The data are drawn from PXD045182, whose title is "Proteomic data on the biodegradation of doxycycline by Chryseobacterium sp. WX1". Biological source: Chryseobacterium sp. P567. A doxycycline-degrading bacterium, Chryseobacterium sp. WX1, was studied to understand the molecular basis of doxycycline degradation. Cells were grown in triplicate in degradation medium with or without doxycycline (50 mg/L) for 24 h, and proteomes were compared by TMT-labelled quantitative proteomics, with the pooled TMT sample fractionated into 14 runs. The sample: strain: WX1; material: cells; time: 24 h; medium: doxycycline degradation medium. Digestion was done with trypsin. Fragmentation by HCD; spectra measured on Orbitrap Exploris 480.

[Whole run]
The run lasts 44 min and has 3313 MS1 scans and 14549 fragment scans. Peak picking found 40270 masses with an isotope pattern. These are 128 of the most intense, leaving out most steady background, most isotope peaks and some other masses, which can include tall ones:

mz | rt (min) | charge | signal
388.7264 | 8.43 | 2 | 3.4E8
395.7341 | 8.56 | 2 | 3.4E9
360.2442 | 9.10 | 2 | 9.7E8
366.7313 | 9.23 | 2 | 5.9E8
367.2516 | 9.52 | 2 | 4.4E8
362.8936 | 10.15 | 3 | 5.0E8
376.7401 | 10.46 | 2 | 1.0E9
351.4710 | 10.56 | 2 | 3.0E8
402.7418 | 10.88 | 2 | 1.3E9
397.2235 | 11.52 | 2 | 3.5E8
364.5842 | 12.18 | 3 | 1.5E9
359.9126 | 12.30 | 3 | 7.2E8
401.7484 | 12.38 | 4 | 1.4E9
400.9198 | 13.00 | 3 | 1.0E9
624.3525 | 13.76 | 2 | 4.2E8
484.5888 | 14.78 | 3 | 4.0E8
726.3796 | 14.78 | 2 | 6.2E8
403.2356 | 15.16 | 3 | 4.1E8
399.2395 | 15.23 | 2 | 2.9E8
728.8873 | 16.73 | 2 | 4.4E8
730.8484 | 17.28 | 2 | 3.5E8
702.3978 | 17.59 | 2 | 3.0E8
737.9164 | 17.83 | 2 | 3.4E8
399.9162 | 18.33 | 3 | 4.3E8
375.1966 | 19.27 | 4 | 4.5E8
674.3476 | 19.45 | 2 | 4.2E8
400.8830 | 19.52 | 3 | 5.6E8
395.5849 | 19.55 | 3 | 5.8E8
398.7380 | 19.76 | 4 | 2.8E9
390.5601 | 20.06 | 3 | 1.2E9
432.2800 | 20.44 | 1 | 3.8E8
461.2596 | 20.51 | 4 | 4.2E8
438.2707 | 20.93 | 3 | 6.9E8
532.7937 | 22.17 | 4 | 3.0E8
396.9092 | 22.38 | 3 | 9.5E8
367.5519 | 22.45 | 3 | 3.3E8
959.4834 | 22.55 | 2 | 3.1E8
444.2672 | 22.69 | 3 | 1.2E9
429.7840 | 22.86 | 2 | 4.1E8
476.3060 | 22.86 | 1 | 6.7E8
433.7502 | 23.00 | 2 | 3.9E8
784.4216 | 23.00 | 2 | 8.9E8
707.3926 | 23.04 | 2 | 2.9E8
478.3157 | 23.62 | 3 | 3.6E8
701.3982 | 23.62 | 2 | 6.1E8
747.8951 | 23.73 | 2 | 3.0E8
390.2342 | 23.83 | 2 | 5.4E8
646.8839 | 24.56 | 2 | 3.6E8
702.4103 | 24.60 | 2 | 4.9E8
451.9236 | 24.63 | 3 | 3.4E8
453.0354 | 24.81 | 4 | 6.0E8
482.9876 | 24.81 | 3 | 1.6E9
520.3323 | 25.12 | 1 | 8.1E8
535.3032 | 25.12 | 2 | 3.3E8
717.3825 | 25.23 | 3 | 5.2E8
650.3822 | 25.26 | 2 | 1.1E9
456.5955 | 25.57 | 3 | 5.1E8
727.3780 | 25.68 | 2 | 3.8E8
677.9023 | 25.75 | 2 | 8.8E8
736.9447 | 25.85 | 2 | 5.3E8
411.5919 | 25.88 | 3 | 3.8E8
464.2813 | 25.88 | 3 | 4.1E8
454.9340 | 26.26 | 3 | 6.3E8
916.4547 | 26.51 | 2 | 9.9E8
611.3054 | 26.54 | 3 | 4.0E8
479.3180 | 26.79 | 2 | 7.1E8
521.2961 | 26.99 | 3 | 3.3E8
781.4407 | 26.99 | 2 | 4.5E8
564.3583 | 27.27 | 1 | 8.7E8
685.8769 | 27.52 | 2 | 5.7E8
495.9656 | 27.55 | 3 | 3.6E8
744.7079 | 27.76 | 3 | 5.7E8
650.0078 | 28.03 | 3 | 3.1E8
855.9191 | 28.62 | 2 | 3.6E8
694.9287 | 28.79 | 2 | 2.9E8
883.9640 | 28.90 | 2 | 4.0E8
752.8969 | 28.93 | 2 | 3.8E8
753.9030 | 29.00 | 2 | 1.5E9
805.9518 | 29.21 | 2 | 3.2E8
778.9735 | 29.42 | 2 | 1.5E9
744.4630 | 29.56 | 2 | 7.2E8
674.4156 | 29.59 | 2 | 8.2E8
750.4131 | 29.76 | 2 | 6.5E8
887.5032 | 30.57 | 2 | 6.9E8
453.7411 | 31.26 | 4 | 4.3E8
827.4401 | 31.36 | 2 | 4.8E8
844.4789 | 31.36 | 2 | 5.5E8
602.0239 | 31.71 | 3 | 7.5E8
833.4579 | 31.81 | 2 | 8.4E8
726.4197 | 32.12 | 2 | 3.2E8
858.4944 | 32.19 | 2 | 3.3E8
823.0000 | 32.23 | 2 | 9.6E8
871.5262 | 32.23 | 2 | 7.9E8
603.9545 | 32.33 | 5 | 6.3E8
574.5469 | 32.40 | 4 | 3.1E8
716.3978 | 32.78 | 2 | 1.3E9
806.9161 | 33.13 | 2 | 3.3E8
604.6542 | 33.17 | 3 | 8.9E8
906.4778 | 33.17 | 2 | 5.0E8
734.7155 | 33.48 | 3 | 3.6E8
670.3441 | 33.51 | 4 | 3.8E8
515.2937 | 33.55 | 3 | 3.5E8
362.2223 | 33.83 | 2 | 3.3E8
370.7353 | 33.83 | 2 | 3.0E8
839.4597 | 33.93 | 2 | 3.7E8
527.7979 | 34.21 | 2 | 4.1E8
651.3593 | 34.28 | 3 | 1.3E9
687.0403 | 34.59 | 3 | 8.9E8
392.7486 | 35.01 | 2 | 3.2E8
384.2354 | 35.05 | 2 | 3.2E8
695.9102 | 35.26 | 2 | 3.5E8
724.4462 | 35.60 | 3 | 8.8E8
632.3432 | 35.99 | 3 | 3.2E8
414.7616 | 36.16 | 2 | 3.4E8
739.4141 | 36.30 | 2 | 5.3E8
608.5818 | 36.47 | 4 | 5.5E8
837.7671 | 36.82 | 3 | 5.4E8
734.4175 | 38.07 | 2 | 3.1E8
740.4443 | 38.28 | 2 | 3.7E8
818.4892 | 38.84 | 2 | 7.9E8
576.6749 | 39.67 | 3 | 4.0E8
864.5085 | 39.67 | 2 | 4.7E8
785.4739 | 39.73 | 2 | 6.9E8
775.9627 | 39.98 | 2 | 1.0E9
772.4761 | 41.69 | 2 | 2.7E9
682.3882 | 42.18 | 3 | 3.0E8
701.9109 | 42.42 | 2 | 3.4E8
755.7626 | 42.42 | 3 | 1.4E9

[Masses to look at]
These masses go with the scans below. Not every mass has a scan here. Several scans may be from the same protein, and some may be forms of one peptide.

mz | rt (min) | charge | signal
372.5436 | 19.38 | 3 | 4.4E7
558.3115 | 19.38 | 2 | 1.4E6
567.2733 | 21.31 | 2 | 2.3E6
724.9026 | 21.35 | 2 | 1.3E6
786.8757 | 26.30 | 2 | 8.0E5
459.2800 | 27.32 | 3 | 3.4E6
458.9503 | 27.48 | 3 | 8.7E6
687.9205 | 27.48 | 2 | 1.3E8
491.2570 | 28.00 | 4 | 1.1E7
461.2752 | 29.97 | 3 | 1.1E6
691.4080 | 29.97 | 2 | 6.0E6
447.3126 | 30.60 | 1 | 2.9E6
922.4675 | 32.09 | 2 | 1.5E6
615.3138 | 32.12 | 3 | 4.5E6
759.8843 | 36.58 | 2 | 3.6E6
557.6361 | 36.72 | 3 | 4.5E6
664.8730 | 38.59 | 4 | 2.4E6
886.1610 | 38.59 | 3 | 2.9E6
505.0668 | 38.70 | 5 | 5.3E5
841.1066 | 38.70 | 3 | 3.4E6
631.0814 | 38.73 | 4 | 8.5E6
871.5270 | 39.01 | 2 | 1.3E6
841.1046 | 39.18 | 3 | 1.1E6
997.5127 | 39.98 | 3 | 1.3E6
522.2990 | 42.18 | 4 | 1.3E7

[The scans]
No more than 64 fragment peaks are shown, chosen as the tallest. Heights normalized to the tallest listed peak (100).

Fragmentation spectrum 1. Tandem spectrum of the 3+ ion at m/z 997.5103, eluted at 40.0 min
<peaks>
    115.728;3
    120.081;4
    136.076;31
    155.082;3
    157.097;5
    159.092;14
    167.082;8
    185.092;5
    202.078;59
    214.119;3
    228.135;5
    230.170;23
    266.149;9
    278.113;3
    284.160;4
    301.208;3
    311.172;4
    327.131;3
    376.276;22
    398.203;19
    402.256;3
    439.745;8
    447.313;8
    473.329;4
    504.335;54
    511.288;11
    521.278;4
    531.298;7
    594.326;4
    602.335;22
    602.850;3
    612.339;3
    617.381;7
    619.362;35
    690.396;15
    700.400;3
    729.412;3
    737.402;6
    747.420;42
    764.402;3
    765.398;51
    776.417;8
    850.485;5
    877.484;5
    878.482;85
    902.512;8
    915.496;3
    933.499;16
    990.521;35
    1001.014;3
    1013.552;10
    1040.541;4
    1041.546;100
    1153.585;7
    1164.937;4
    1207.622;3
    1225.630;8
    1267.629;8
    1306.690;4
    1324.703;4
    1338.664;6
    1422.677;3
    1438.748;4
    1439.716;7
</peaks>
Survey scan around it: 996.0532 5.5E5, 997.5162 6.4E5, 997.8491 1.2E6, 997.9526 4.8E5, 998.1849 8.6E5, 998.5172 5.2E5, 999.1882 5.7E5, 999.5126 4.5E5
Proposed peptide: (tmt)-ATEAYLYPSVNLTANYGWGAN(deam)GAK(tmt)
Conf.: firm
Source protein: TolC family protein (EU348_15825, A0A411DQF6, Chryseobacterium indologenes)
Fragment matches: 376.276 y1 | 447.313 y2 | 504.335 y3 | 619.362 y4 | 690.396 y5 | 747.420 y6 | 933.499 y7 | 990.521 y8 | 1153.585 y9 | 1267.629 y10 | 1338.664 y11 | 1439.716 y12 | 301.208 b1 | 402.256 b2 | 531.298 b3 | 602.335 b4 | 765.398 b5 | 878.482 b6 | 1041.546 b7 | 1225.630 b9 | 1324.703 b10 | 1438.748 b11 | 1422.677 y12-NH3 | 1207.622 b9-H2O | 1306.690 b10-H2O | 737.402 a5 | 850.485 a6 | 1013.552 a7 | 157.097 internal PS-CO | 167.082 internal PS-H2O | 185.092 internal PS | 214.119 internal VN | 228.135 internal NL | 266.149 internal PSV-H2O | 278.113 internal NY | 284.160 internal PSV | 398.203 internal PSVN | 511.288 internal PSVNL | 612.339 internal PSVNLT | 136.076 immonium Y | 159.092 immonium W | 230.170 intact tag

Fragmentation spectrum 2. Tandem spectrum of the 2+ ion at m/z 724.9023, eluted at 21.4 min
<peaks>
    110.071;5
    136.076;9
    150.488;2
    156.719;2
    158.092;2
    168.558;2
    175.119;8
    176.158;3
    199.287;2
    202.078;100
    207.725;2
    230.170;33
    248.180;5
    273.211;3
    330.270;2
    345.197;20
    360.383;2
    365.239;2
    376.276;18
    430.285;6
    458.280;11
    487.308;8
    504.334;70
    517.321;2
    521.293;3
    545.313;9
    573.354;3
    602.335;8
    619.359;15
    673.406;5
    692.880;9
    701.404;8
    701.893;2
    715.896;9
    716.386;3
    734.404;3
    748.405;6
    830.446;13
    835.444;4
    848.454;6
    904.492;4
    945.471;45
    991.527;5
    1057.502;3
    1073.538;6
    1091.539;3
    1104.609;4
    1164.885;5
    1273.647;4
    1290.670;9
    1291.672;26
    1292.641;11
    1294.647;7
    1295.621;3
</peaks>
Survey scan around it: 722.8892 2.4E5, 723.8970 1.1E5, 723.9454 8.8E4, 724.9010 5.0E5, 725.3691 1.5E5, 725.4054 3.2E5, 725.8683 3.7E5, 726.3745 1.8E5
Proposed peptide: (tmt)-DLSGVEN(deam)QK(tmt)
Conf.: firm
Source protein: non-specific protein-tyrosine kinase (EU348_16755, A0A411DQV5, Chryseobacterium indologenes)
Fragment matches: 376.276 y1 | 504.334 y2 | 619.359 y3 | 748.405 y4 | 904.492 y6 | 991.527 y7 | 1104.609 y8 | 345.197 b1 | 458.280 b2 | 545.313 b3 | 602.335 b4 | 701.404 b5 | 830.446 b6 | 945.471 b7 | 1073.538 b8 | 487.308 y2-NH3 | 430.285 a2 | 517.321 a3 | 673.406 a5 | 715.896 precursor-H2O++ | 716.386 precursor-NH3++ | 230.170 intact tag

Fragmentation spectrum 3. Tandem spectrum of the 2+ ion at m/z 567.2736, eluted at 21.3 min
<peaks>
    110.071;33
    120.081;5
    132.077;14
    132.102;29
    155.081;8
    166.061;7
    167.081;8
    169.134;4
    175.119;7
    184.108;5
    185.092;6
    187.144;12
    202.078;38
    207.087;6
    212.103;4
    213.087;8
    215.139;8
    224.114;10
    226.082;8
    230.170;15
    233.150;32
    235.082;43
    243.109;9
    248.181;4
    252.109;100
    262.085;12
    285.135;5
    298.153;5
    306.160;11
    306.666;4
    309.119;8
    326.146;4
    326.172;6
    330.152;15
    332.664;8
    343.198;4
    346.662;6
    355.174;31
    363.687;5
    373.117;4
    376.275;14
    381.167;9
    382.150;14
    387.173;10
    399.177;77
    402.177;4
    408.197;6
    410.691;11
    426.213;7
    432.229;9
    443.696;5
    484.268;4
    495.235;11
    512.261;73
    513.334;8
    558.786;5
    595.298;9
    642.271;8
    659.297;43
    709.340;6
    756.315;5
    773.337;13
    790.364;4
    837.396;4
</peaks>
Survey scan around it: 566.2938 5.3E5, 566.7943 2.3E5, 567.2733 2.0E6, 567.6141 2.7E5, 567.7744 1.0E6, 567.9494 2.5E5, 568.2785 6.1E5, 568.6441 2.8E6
Proposed peptide: NHFLM(ox)NQTL
Conf.: firm
Source protein: Outer membrane protein assembly factor BamA (bamA, A0A411DNP8, Chryseobacterium indologenes)
Fragment matches: 132.102 y1 | 233.150 y2 | 252.109 b2 | 399.177 b3 | 512.261 b4 | 659.297 b5 | 330.152 b5++ | 773.337 b6 | 387.173 b6++ | 215.139 y2-H2O | 343.198 y3-H2O | 235.082 b2-NH3 | 381.167 b3-H2O | 382.150 b3-NH3 | 495.235 b4-NH3 | 595.298 b5-CH4SO | 642.271 b5-NH3 | 709.340 b6-CH4SO | 756.315 b6-NH3 | 837.396 b7-CH4SO | 224.114 a2 | 484.268 a4 | 243.109 internal NQ | 262.085 internal M(ox)N | 285.135 internal HF | 408.197 internal FLM(ox) | 110.071 immonium H | 120.081 immonium F

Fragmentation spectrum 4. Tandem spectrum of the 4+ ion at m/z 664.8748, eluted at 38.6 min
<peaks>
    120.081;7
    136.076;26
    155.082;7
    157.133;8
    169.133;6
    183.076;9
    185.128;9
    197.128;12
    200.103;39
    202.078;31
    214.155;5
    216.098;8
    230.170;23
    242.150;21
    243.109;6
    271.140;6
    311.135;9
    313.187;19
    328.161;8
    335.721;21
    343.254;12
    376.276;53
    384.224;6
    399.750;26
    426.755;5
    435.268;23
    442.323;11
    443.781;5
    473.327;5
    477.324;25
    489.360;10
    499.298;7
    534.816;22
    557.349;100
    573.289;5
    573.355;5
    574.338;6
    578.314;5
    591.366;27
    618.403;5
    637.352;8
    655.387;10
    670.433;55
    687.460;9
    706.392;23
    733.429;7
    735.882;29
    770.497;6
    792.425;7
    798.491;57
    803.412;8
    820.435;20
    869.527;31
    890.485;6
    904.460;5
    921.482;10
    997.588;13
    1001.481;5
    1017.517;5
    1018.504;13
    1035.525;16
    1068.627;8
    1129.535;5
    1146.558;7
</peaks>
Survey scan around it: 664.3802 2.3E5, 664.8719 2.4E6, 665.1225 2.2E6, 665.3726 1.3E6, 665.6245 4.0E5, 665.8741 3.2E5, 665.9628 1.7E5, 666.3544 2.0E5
Proposed peptide: (tmt)-IVDLQAQAQLALQNTNDNTK(tmt)
Conf.: firm
Source protein: non-specific protein-tyrosine kinase (EU348_16755, A0A411DQV5, Chryseobacterium indologenes)
Fragment matches: 376.276 y1 | 477.324 y2 | 591.366 y3 | 706.392 y4 | 820.435 y5 | 921.482 y6 | 1035.525 y7 | 343.254 b1 | 442.323 b2 | 557.349 b3 | 670.433 b4 | 798.491 b5 | 869.527 b6 | 997.588 b7 | 1068.627 b8 | 573.355 y3-H2O | 574.338 y3-NH3 | 803.412 y5-NH3 | 904.460 y6-NH3 | 1017.517 y7-H2O | 1018.504 y7-NH3 | 1146.558 y8-NH3 | 573.289 y8-H2O++ | 770.497 a5 | 157.133 internal LA-CO | 185.128 internal LA | 200.103 internal QA | 214.155 internal LQ-CO | 216.098 internal NT | 242.150 internal LQ | 243.109 internal QN | 271.140 internal AQA | 313.187 internal LQA | 328.161 internal QAQ | 384.224 internal AQLA | 230.170 intact tag

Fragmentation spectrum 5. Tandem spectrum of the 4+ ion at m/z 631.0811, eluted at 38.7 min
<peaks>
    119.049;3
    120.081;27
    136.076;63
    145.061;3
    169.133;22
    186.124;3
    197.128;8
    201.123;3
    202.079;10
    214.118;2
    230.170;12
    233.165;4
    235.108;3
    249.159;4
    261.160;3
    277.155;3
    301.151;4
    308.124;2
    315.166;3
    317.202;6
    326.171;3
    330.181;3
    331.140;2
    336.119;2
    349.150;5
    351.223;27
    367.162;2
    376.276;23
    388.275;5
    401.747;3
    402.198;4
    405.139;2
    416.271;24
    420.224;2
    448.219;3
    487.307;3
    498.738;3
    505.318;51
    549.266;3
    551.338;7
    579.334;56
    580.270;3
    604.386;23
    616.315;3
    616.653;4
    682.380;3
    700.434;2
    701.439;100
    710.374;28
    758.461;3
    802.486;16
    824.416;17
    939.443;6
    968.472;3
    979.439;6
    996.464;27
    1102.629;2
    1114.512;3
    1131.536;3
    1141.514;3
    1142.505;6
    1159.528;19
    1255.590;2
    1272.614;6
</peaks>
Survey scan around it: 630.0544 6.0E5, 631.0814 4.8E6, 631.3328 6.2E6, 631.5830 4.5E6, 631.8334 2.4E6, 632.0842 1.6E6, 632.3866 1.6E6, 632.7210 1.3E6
Proposed peptide: (tmt)-SVYMNN(deam)GYLFSNVTPVEK(tmt)
Conf.: firm
Source protein: Outer membrane protein assembly factor BamA (bamA, A0A411DNP8, Chryseobacterium indologenes)
Fragment matches: 376.276 y1 | 505.318 y2 | 604.386 y3 | 701.439 y4 | 351.223 y4++ | 802.486 y5 | 401.747 y5++ | 1102.629 y8 | 317.202 b1 | 416.271 b2 | 579.334 b3 | 710.374 b4 | 824.416 b5 | 939.443 b6 | 996.464 b7 | 1159.528 b8 | 1272.614 b9 | 487.307 y2-H2O | 979.439 b7-NH3 | 1141.514 b8-H2O | 1142.505 b8-NH3 | 1255.590 b9-NH3 | 388.275 a2 | 551.338 a3 | 682.380 a4 | 968.472 a7 | 1131.536 a8 | 169.133 internal PV-CO | 186.124 internal NV-CO | 197.128 internal PV | 201.123 internal VT | 214.118 internal NV | 233.165 internal LF-CO | 235.108 internal FS | 249.159 internal YL-CO | 261.160 internal LF | 277.155 internal YL | 301.151 internal SNV | 315.166 internal NVT | 326.171 internal PVE | 331.140 internal FSN-H2O | 336.119 internal N(deam)GY | 349.150 internal FSN | 402.198 internal SNVT | 448.219 internal FSNV | 120.081 immonium F | 136.076 immonium Y | 230.170 intact tag

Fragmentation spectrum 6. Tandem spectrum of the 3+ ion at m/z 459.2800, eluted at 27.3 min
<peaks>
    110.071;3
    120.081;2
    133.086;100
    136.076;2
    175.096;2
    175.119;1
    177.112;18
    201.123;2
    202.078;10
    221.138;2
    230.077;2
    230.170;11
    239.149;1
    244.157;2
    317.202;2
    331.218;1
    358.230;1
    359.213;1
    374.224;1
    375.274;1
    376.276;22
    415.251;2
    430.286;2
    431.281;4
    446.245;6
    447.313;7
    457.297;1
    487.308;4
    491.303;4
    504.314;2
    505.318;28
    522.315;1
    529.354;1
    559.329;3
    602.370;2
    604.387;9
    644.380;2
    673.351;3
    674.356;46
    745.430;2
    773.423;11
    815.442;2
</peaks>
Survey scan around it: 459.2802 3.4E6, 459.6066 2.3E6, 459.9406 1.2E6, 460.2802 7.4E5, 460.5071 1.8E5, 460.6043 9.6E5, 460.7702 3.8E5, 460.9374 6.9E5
Proposed peptide: (tmt)-SLVDN(deam)GLAK(tmt)
Conf.: tentative
Alternative assignments: (tmt)-SLVDNGLAK(tmt) via the M+1 peak (speculative)
Source protein: TolC family protein (EU348_15825, A0A411DQF6, Chryseobacterium indologenes)
Fragment matches, assuming the first: 376.276 y1 | 447.313 y2 | 317.202 b1 | 430.286 b2 | 529.354 b3 | 644.380 b4 | 230.170 intact tag

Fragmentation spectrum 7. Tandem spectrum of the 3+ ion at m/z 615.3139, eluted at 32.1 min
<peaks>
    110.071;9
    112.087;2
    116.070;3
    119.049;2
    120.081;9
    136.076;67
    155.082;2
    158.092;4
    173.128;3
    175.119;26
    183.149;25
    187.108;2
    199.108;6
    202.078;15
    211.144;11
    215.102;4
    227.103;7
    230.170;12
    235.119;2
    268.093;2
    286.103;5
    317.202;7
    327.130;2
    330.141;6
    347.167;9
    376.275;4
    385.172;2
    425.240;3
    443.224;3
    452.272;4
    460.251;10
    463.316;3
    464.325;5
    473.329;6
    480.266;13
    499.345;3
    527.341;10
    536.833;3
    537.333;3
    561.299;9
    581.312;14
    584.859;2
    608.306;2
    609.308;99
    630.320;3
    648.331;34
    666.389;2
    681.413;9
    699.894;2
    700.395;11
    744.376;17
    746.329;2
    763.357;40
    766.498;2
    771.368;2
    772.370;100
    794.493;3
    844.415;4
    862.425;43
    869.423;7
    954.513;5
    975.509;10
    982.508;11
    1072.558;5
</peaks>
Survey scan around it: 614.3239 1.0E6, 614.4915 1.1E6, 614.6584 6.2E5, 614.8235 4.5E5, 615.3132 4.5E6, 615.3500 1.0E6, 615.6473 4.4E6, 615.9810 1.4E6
Proposed peptide: (tmt)-SYEYPIVDSTIGDR
Conf.: firm
Source protein: Citrate synthase (EG352_17360, A0A1Z3W7E1, Chryseobacterium indologenes)
Fragment matches: 175.119 y1 | 347.167 y3 | 460.251 y4 | 561.299 y5 | 648.331 y6 | 763.357 y7 | 862.425 y8 | 975.509 y9 | 1072.558 y10 | 317.202 b1 | 480.266 b2 | 609.308 b3 | 772.370 b4 | 869.423 b5 | 982.508 b6 | 158.092 y1-NH3 | 330.141 y3-NH3 | 443.224 y4-NH3 | 630.320 y6-H2O | 746.329 y7-NH3 | 844.415 y8-H2O | 452.272 a2 | 581.312 a3 | 744.376 a4 | 954.513 a6 | 183.149 internal PI-CO | 187.108 internal VD-CO | 211.144 internal PI | 215.102 internal VD | 425.240 internal PIVD | 112.087 immonium R-NH3 | 136.076 immonium Y | 230.170 intact tag

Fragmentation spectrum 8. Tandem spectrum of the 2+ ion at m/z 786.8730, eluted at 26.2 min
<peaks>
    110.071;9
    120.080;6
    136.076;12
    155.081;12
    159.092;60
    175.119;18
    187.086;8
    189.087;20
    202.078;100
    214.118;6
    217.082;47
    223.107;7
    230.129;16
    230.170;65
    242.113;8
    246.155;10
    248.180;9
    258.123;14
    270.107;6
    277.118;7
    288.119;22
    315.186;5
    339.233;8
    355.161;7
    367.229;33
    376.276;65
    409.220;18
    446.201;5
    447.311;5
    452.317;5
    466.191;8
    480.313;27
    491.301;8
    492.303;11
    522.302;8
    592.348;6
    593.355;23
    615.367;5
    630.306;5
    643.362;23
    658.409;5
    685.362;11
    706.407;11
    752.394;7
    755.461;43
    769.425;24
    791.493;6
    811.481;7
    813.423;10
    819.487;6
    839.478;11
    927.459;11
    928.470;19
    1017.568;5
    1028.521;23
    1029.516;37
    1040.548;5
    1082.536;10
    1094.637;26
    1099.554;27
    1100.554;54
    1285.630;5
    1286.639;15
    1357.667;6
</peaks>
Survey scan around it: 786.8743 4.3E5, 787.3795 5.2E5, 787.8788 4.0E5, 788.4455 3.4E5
Proposed peptide: SEAWATNQYIYAR
Conf.: firm
Source protein: Alpha-mannosidase (EU348_04795, A0A411DJM3, Chryseobacterium indologenes)
Fragment matches: 175.119 y1 | 246.155 y2 | 409.220 y3 | 522.302 y4 | 685.362 y5 | 813.423 y6 | 927.459 y7 | 1028.521 y8 | 1099.554 y9 | 1285.630 y10 | 217.082 b2 | 288.119 b3 | 1082.536 y9-NH3 | 270.107 b3-H2O | 189.087 a2 | 136.076 immonium Y | 159.092 immonium W

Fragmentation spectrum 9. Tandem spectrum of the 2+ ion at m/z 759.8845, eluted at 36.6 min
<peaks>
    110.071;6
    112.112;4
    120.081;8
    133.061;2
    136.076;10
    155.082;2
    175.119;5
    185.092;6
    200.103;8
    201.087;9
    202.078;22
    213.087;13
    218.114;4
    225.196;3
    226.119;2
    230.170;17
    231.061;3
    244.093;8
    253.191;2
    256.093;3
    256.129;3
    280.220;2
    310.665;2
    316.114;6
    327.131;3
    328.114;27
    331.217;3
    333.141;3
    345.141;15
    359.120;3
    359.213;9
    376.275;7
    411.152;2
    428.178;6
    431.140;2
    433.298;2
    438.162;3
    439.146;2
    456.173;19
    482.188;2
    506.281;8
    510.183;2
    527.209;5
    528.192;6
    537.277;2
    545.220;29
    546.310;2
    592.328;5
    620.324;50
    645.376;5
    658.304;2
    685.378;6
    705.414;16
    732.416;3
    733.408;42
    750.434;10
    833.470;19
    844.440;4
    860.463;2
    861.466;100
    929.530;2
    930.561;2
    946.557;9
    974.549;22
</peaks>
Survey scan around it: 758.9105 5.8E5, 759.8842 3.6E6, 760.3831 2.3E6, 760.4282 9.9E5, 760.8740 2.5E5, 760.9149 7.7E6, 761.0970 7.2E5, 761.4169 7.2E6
Proposed peptide: (tmt)-EFNIQIPDDQA
Conf.: firm
Source protein: Acyl carrier protein (acpP, A0A0N0IUJ0, Chryseobacterium indologenes)
Fragment matches: 218.114 y2 | 333.141 y3 | 545.220 y5 | 658.304 y6 | 359.213 b1 | 506.281 b2 | 620.324 b3 | 733.408 b4 | 861.466 b5 | 974.549 b6 | 200.103 y2-H2O | 201.087 y2-NH3 | 316.114 y3-NH3 | 431.140 y4-NH3 | 527.209 y5-H2O | 528.192 y5-NH3 | 844.440 b5-NH3 | 331.217 a1 | 592.328 a3 | 705.414 a4 | 833.470 a5 | 946.557 a6 | 185.092 internal PD-CO | 213.087 internal PD | 231.061 internal DD | 244.093 internal DQ | 328.114 internal PDD | 359.120 internal DDQ | 456.173 internal PDDQ | 120.081 immonium F | 230.170 intact tag

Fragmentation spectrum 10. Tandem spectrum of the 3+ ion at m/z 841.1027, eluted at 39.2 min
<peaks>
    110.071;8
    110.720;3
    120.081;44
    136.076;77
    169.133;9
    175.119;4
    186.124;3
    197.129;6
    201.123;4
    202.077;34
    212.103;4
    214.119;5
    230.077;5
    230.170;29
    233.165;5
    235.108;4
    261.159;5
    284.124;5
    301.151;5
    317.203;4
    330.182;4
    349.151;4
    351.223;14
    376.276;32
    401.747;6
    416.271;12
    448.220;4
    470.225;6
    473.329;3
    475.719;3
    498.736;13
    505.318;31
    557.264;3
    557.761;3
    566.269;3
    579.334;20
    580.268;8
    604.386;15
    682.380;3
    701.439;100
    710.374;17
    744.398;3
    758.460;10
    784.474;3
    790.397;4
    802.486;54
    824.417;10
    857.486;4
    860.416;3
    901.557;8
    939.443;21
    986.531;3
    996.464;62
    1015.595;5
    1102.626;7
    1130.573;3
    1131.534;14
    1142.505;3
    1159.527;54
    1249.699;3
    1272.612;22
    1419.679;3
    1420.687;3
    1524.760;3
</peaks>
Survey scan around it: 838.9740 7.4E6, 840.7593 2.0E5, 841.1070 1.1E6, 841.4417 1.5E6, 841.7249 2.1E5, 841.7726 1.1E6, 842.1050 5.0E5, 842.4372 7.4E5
Same neutral mass as scan 5, in a different charge state. The peaks in common include scan 5's y1, y2, y3, y4, y4++, y5, y5++ and y8.
Proposed peptide: (tmt)-SVYMNN(deam)GYLFSNVTPVEK(tmt)
Conf.: firm
Source protein: Outer membrane protein assembly factor BamA (bamA, A0A411DNP8, Chryseobacterium indologenes)
Fragment matches: 376.276 y1 | 505.318 y2 | 604.386 y3 | 701.439 y4 | 351.223 y4++ | 802.486 y5 | 401.747 y5++ | 901.557 y6 | 1015.595 y7 | 1102.626 y8 | 1249.699 y9 | 317.203 b1 | 416.271 b2 | 579.334 b3 | 710.374 b4 | 824.417 b5 | 939.443 b6 | 996.464 b7 | 1159.527 b8 | 1272.612 b9 | 1419.679 b10 | 784.474 y5-H2O | 1142.505 b8-NH3 | 682.380 a4 | 1131.534 a8 | 169.133 internal PV-CO | 186.124 internal NV-CO | 197.129 internal PV | 201.123 internal VT | 214.119 internal NV | 230.077 internal NN(deam) | 233.165 internal LF-CO | 235.108 internal FS | 261.159 internal LF | 301.151 internal SNV | 349.151 internal FSN | 448.220 internal FSNV | 120.081 immonium F | 136.076 immonium Y | 230.170 intact tag | 1420.687 b10 isotope

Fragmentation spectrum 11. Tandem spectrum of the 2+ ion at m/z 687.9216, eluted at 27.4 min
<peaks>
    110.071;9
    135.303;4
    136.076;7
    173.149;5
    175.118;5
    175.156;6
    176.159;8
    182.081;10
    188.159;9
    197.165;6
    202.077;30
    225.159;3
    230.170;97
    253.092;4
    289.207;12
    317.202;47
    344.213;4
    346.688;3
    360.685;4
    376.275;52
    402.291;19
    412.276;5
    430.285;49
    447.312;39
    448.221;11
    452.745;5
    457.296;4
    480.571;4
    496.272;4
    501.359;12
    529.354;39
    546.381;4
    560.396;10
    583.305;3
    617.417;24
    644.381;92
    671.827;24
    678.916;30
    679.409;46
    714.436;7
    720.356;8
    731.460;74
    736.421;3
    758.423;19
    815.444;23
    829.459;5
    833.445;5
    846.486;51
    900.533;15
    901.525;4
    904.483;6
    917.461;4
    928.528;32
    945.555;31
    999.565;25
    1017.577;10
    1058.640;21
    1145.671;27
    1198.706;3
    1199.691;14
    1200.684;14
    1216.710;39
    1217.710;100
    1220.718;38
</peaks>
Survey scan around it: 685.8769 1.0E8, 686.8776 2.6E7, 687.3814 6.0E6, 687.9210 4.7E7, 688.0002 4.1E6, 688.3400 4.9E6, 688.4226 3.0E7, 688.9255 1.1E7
Proposed peptide: (tmt)-SLVDNGLAK(tmt)
Conf.: firm
Source protein: TolC family protein (EU348_15825, A0A411DQF6, Chryseobacterium indologenes)
Fragment matches: 376.275 y1 | 447.312 y2 | 560.396 y3 | 617.417 y4 | 731.460 y5 | 846.486 y6 | 945.555 y7 | 1058.640 y8 | 317.202 b1 | 430.285 b2 | 529.354 b3 | 644.381 b4 | 758.423 b5 | 815.444 b6 | 928.528 b7 | 999.565 b8 | 714.436 y5-NH3 | 829.459 y6-NH3 | 412.276 b2-H2O | 289.207 a1 | 402.291 a2 | 501.359 a3 | 900.533 a7 | 678.916 precursor-H2O++ | 679.409 precursor-NH3++ | 230.170 intact tag

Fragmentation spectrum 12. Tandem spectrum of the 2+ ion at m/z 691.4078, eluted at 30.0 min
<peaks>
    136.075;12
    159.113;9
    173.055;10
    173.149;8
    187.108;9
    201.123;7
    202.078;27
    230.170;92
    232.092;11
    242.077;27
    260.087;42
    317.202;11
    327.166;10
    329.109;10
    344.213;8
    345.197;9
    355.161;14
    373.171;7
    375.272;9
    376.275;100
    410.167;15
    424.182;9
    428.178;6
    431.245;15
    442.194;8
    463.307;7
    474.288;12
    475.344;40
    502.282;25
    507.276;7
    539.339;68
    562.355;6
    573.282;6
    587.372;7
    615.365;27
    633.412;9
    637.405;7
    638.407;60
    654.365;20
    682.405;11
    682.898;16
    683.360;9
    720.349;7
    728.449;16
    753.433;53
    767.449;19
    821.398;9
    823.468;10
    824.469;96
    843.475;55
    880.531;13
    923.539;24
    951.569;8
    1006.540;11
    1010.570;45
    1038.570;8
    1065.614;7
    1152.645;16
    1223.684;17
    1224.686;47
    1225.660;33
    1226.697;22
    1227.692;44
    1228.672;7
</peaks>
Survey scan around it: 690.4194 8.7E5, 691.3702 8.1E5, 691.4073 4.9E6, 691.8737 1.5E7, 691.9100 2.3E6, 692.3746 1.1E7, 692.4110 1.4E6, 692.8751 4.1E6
Proposed peptide: (tmt)-SNALLDYK(tmt)
Conf.: firm
Source protein: TolC family protein (EU348_15825, A0A411DQF6, Chryseobacterium indologenes)
Fragment matches: 376.275 y1 | 539.339 y2 | 654.365 y3 | 767.449 y4 | 880.531 y5 | 951.569 y6 | 1065.614 y7 | 317.202 b1 | 431.245 b2 | 502.282 b3 | 615.365 b4 | 728.449 b5 | 843.475 b6 | 1006.540 b7 | 474.288 a3 | 587.372 a4 | 682.405 precursor-H2O++ | 682.898 precursor-NH3++ | 136.075 immonium Y | 230.170 intact tag

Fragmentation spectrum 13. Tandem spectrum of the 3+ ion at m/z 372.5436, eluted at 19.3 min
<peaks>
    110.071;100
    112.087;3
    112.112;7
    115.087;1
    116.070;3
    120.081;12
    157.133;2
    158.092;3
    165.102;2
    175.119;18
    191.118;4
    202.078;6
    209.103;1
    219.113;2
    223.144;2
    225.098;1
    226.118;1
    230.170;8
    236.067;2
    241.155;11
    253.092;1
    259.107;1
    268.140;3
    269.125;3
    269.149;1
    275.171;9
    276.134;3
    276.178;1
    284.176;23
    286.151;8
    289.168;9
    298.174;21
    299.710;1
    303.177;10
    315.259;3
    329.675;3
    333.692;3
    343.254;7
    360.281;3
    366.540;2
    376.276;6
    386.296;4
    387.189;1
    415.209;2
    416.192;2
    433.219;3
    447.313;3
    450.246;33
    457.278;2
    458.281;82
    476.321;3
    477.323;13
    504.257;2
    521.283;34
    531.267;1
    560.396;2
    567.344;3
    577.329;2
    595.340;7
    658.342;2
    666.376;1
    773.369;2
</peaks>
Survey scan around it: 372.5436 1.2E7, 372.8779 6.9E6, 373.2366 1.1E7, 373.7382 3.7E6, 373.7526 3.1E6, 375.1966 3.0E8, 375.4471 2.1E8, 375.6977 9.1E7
Proposed peptide: (tmt)-LDHAFQR
Conf.: firm
Source protein: Ribosome-recycling factor (frr, A0A411DTN5, Chryseobacterium indologenes)
Fragment matches: 175.119 y1 | 303.177 y2 | 450.246 y3 | 521.283 y4 | 658.342 y5 | 329.675 y5++ | 773.369 y6 | 387.189 y6++ | 343.254 b1 | 458.281 b2 | 595.340 b3 | 298.174 b3++ | 666.376 b4 | 333.692 b4++ | 158.092 y1-NH3 | 286.151 y2-NH3 | 433.219 y3-NH3 | 504.257 y4-NH3 | 577.329 b3-H2O | 289.168 b3-H2O++ | 315.259 a1 | 567.344 a3 | 366.540 precursor-H2O+++ | 191.118 internal AF-CO | 209.103 internal HA | 219.113 internal AF | 225.098 internal DH-CO | 253.092 internal DH | 276.134 internal FQ | 110.071 immonium H | 112.087 immonium R-NH3 | 120.081 immonium F | 230.170 intact tag

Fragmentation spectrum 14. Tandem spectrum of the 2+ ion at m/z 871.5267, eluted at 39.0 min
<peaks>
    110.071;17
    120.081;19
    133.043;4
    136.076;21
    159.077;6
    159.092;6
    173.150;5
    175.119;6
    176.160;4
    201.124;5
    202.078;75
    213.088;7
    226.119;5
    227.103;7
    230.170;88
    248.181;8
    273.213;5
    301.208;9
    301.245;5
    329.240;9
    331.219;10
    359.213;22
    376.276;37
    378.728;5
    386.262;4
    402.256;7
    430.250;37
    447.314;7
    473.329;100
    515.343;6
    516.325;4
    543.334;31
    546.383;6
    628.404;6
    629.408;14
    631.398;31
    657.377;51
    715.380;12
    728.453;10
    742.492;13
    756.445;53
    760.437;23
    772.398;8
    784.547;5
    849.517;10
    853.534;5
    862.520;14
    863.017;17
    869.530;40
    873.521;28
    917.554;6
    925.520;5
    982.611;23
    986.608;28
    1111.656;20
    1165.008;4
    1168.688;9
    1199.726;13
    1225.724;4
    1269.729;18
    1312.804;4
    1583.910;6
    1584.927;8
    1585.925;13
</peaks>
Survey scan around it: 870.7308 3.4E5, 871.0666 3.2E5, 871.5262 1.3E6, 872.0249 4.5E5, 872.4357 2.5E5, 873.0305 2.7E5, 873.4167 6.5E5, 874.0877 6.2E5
Proposed peptide: (tmt)-EAINVLLEGTPK(tmt)
Conf.: firm
Source protein: Cation transporter (EU348_12635, A0A411DNQ6, Chryseobacterium indologenes)
Fragment matches: 376.276 y1 | 473.329 y2 | 631.398 y4 | 760.437 y5 | 873.521 y6 | 986.608 y7 | 1199.726 y9 | 1312.804 y10 | 359.213 b1 | 430.250 b2 | 543.334 b3 | 657.377 b4 | 756.445 b5 | 869.530 b6 | 982.611 b7 | 1111.656 b8 | 1168.688 b9 | 1269.729 b10 | 331.219 a1 | 402.256 a2 | 515.343 a3 | 728.453 a5 | 862.520 precursor-H2O++ | 863.017 precursor-NH3++ | 159.077 internal GT | 230.170 intact tag

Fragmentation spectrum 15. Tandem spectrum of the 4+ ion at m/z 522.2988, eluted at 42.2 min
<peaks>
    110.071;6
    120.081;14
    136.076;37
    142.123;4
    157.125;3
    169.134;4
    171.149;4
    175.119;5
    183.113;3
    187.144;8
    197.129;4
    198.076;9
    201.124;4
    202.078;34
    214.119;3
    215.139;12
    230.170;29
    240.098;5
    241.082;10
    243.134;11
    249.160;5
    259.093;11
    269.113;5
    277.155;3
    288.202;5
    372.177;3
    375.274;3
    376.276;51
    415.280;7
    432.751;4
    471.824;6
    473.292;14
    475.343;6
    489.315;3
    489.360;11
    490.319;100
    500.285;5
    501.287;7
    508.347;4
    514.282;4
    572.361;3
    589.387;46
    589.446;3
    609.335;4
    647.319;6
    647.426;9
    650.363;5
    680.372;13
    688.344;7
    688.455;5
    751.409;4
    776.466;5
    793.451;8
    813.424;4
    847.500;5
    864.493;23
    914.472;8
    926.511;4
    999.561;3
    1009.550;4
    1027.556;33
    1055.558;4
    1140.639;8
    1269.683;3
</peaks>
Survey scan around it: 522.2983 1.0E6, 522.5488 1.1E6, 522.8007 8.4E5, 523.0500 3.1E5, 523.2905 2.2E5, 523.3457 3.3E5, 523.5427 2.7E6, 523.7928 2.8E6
Proposed peptide: ITTVGHAIAYIEEVVNK(tmt)
Conf.: firm
Source protein: Acyl carrier protein (acpP, A0A0N0IUJ0, Chryseobacterium indologenes)
Fragment matches: 376.276 y1 | 490.319 y2 | 589.387 y3 | 688.455 y4 | 215.139 b2 | 609.335 b6 | 680.372 b7 | 793.451 b8 | 864.493 b9 | 432.751 b9++ | 1027.556 b10 | 514.282 b10++ | 1140.639 b11 | 1269.683 b12 | 473.292 y2-NH3 | 572.361 y3-NH3 | 197.129 b2-H2O | 1009.550 b10-H2O | 187.144 a2 | 999.561 a10 | 183.113 internal TV-H2O | 201.124 internal TV | 214.119 internal VN | 241.082 internal EE-H2O | 243.134 internal IE | 249.160 internal YI-CO | 259.093 internal EE | 277.155 internal YI | 372.177 internal IEE | 110.071 immonium H | 136.076 immonium Y | 230.170 intact tag

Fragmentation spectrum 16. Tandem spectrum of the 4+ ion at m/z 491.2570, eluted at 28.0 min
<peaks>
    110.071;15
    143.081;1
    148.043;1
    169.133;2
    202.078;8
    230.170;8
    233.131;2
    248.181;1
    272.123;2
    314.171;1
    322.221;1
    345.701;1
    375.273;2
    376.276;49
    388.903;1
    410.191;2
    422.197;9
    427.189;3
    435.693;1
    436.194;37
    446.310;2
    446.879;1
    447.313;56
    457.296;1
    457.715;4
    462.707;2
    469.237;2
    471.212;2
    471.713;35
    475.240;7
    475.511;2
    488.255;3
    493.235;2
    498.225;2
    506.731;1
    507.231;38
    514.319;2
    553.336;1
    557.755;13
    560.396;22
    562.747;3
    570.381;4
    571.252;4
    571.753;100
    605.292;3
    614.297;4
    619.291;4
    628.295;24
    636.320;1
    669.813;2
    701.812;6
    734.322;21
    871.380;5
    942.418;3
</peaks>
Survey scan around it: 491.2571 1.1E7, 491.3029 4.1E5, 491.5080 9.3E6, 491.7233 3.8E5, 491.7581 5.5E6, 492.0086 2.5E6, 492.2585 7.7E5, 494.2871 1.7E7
Proposed peptide: (tmt)-EEMDHAAELM(ox)IAK(tmt)
Conf.: firm
Source protein: Citrate synthase (EG352_17360, A0A1Z3W7E1, Chryseobacterium indologenes)
Fragment matches: 376.276 y1 | 447.313 y2 | 560.396 y3 | 488.255 b2 | 619.291 b3 | 734.322 b4 | 871.380 b5 | 436.194 b5++ | 942.418 b6 | 471.713 b6++ | 507.231 b7++ | 571.753 b8++ | 628.295 b9++ | 701.812 b10++ | 427.189 b5-H2O++ | 462.707 b6-H2O++ | 498.225 b7-H2O++ | 562.747 b8-H2O++ | 143.081 internal AA | 272.123 internal AAE | 314.171 internal AEL | 110.071 immonium H | 230.170 intact tag

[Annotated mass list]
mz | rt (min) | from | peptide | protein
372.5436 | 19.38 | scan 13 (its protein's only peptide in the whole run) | (tmt)-LDHAFQR | frr (rests on one peptide)
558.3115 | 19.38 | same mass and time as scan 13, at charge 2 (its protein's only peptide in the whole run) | (tmt)-LDHAFQR | frr (rests on one peptide)
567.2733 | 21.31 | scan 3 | NHFLM(ox)NQTL | bamA
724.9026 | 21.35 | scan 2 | (tmt)-DLSGVEN(deam)QK(tmt) | non-specific protein-tyrosine kinase (A0A411DQV5)
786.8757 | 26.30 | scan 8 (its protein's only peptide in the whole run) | SEAWATNQYIYAR | Alpha-mannosidase (A0A411DJM3) (rests on one peptide)
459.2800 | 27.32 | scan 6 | (tmt)-SLVDN(deam)GLAK(tmt) (uncertain) | TolC family protein (A0A411DQF6)
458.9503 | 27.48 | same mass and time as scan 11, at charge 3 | (tmt)-SLVDNGLAK(tmt) | TolC family protein (A0A411DQF6)
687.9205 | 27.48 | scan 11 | (tmt)-SLVDNGLAK(tmt) | TolC family protein (A0A411DQF6)
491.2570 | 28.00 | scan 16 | (tmt)-EEMDHAAELM(ox)IAK(tmt) | Citrate synthase (A0A1Z3W7E1)
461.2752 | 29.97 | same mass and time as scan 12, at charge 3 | (tmt)-SNALLDYK(tmt) | TolC family protein (A0A411DQF6)
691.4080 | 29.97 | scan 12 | (tmt)-SNALLDYK(tmt) | TolC family protein (A0A411DQF6)
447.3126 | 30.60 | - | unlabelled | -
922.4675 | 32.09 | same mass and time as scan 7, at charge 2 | (tmt)-SYEYPIVDSTIGDR | Citrate synthase (A0A1Z3W7E1)
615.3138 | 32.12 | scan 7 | (tmt)-SYEYPIVDSTIGDR | Citrate synthase (A0A1Z3W7E1)
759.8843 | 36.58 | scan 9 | (tmt)-EFNIQIPDDQA | acpP
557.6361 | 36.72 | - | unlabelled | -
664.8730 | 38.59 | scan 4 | (tmt)-IVDLQAQAQLALQNTNDNTK(tmt) | non-specific protein-tyrosine kinase (A0A411DQV5)
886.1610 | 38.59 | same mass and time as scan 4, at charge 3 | (tmt)-IVDLQAQAQLALQNTNDNTK(tmt) | non-specific protein-tyrosine kinase (A0A411DQV5)
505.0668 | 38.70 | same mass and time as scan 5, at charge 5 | (tmt)-SVYMNN(deam)GYLFSNVTPVEK(tmt) | bamA
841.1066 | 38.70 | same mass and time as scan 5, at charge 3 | (tmt)-SVYMNN(deam)GYLFSNVTPVEK(tmt) | bamA
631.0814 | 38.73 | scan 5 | (tmt)-SVYMNN(deam)GYLFSNVTPVEK(tmt) | bamA
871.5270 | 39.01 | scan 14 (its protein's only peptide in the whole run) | (tmt)-EAINVLLEGTPK(tmt) | Cation transporter (A0A411DNQ6) (rests on one peptide)
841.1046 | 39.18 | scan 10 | (tmt)-SVYMNN(deam)GYLFSNVTPVEK(tmt) | bamA
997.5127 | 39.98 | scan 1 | (tmt)-ATEAYLYPSVNLTANYGWGAN(deam)GAK(tmt) | TolC family protein (A0A411DQF6)
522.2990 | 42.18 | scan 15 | ITTVGHAIAYIEEVVNK(tmt) | acpP

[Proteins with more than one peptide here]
- Scans 1, 6, 11 and 12: 3 peptides of TolC family protein (EU348_15825, A0A411DQF6, Chryseobacterium indologenes). These scans cover residues 185-193, 279-302 and 424-431 of its 450 residues.
- Scans 2 and 4: 2 peptides of non-specific protein-tyrosine kinase (EU348_16755, A0A411DQV5, Chryseobacterium indologenes). These scans cover residues 279-287 and 296-315 of its 781 residues.
- Scans 3, 5 and 10: 2 peptides of Outer membrane protein assembly factor BamA (bamA, A0A411DNP8, Chryseobacterium indologenes). These scans cover residues 347-364 and 836-844 of its 844 residues.
- Scans 7 and 16: 2 peptides of Citrate synthase (EG352_17360, A0A1Z3W7E1, Chryseobacterium indologenes). These scans cover residues 14-27 and 156-168 of its 428 residues.
- Scans 9 and 15: 2 peptides of Acyl carrier protein (acpP, A0A0N0IUJ0, Chryseobacterium indologenes). These scans cover residues 50-60 and 63-79 of its 79 residues.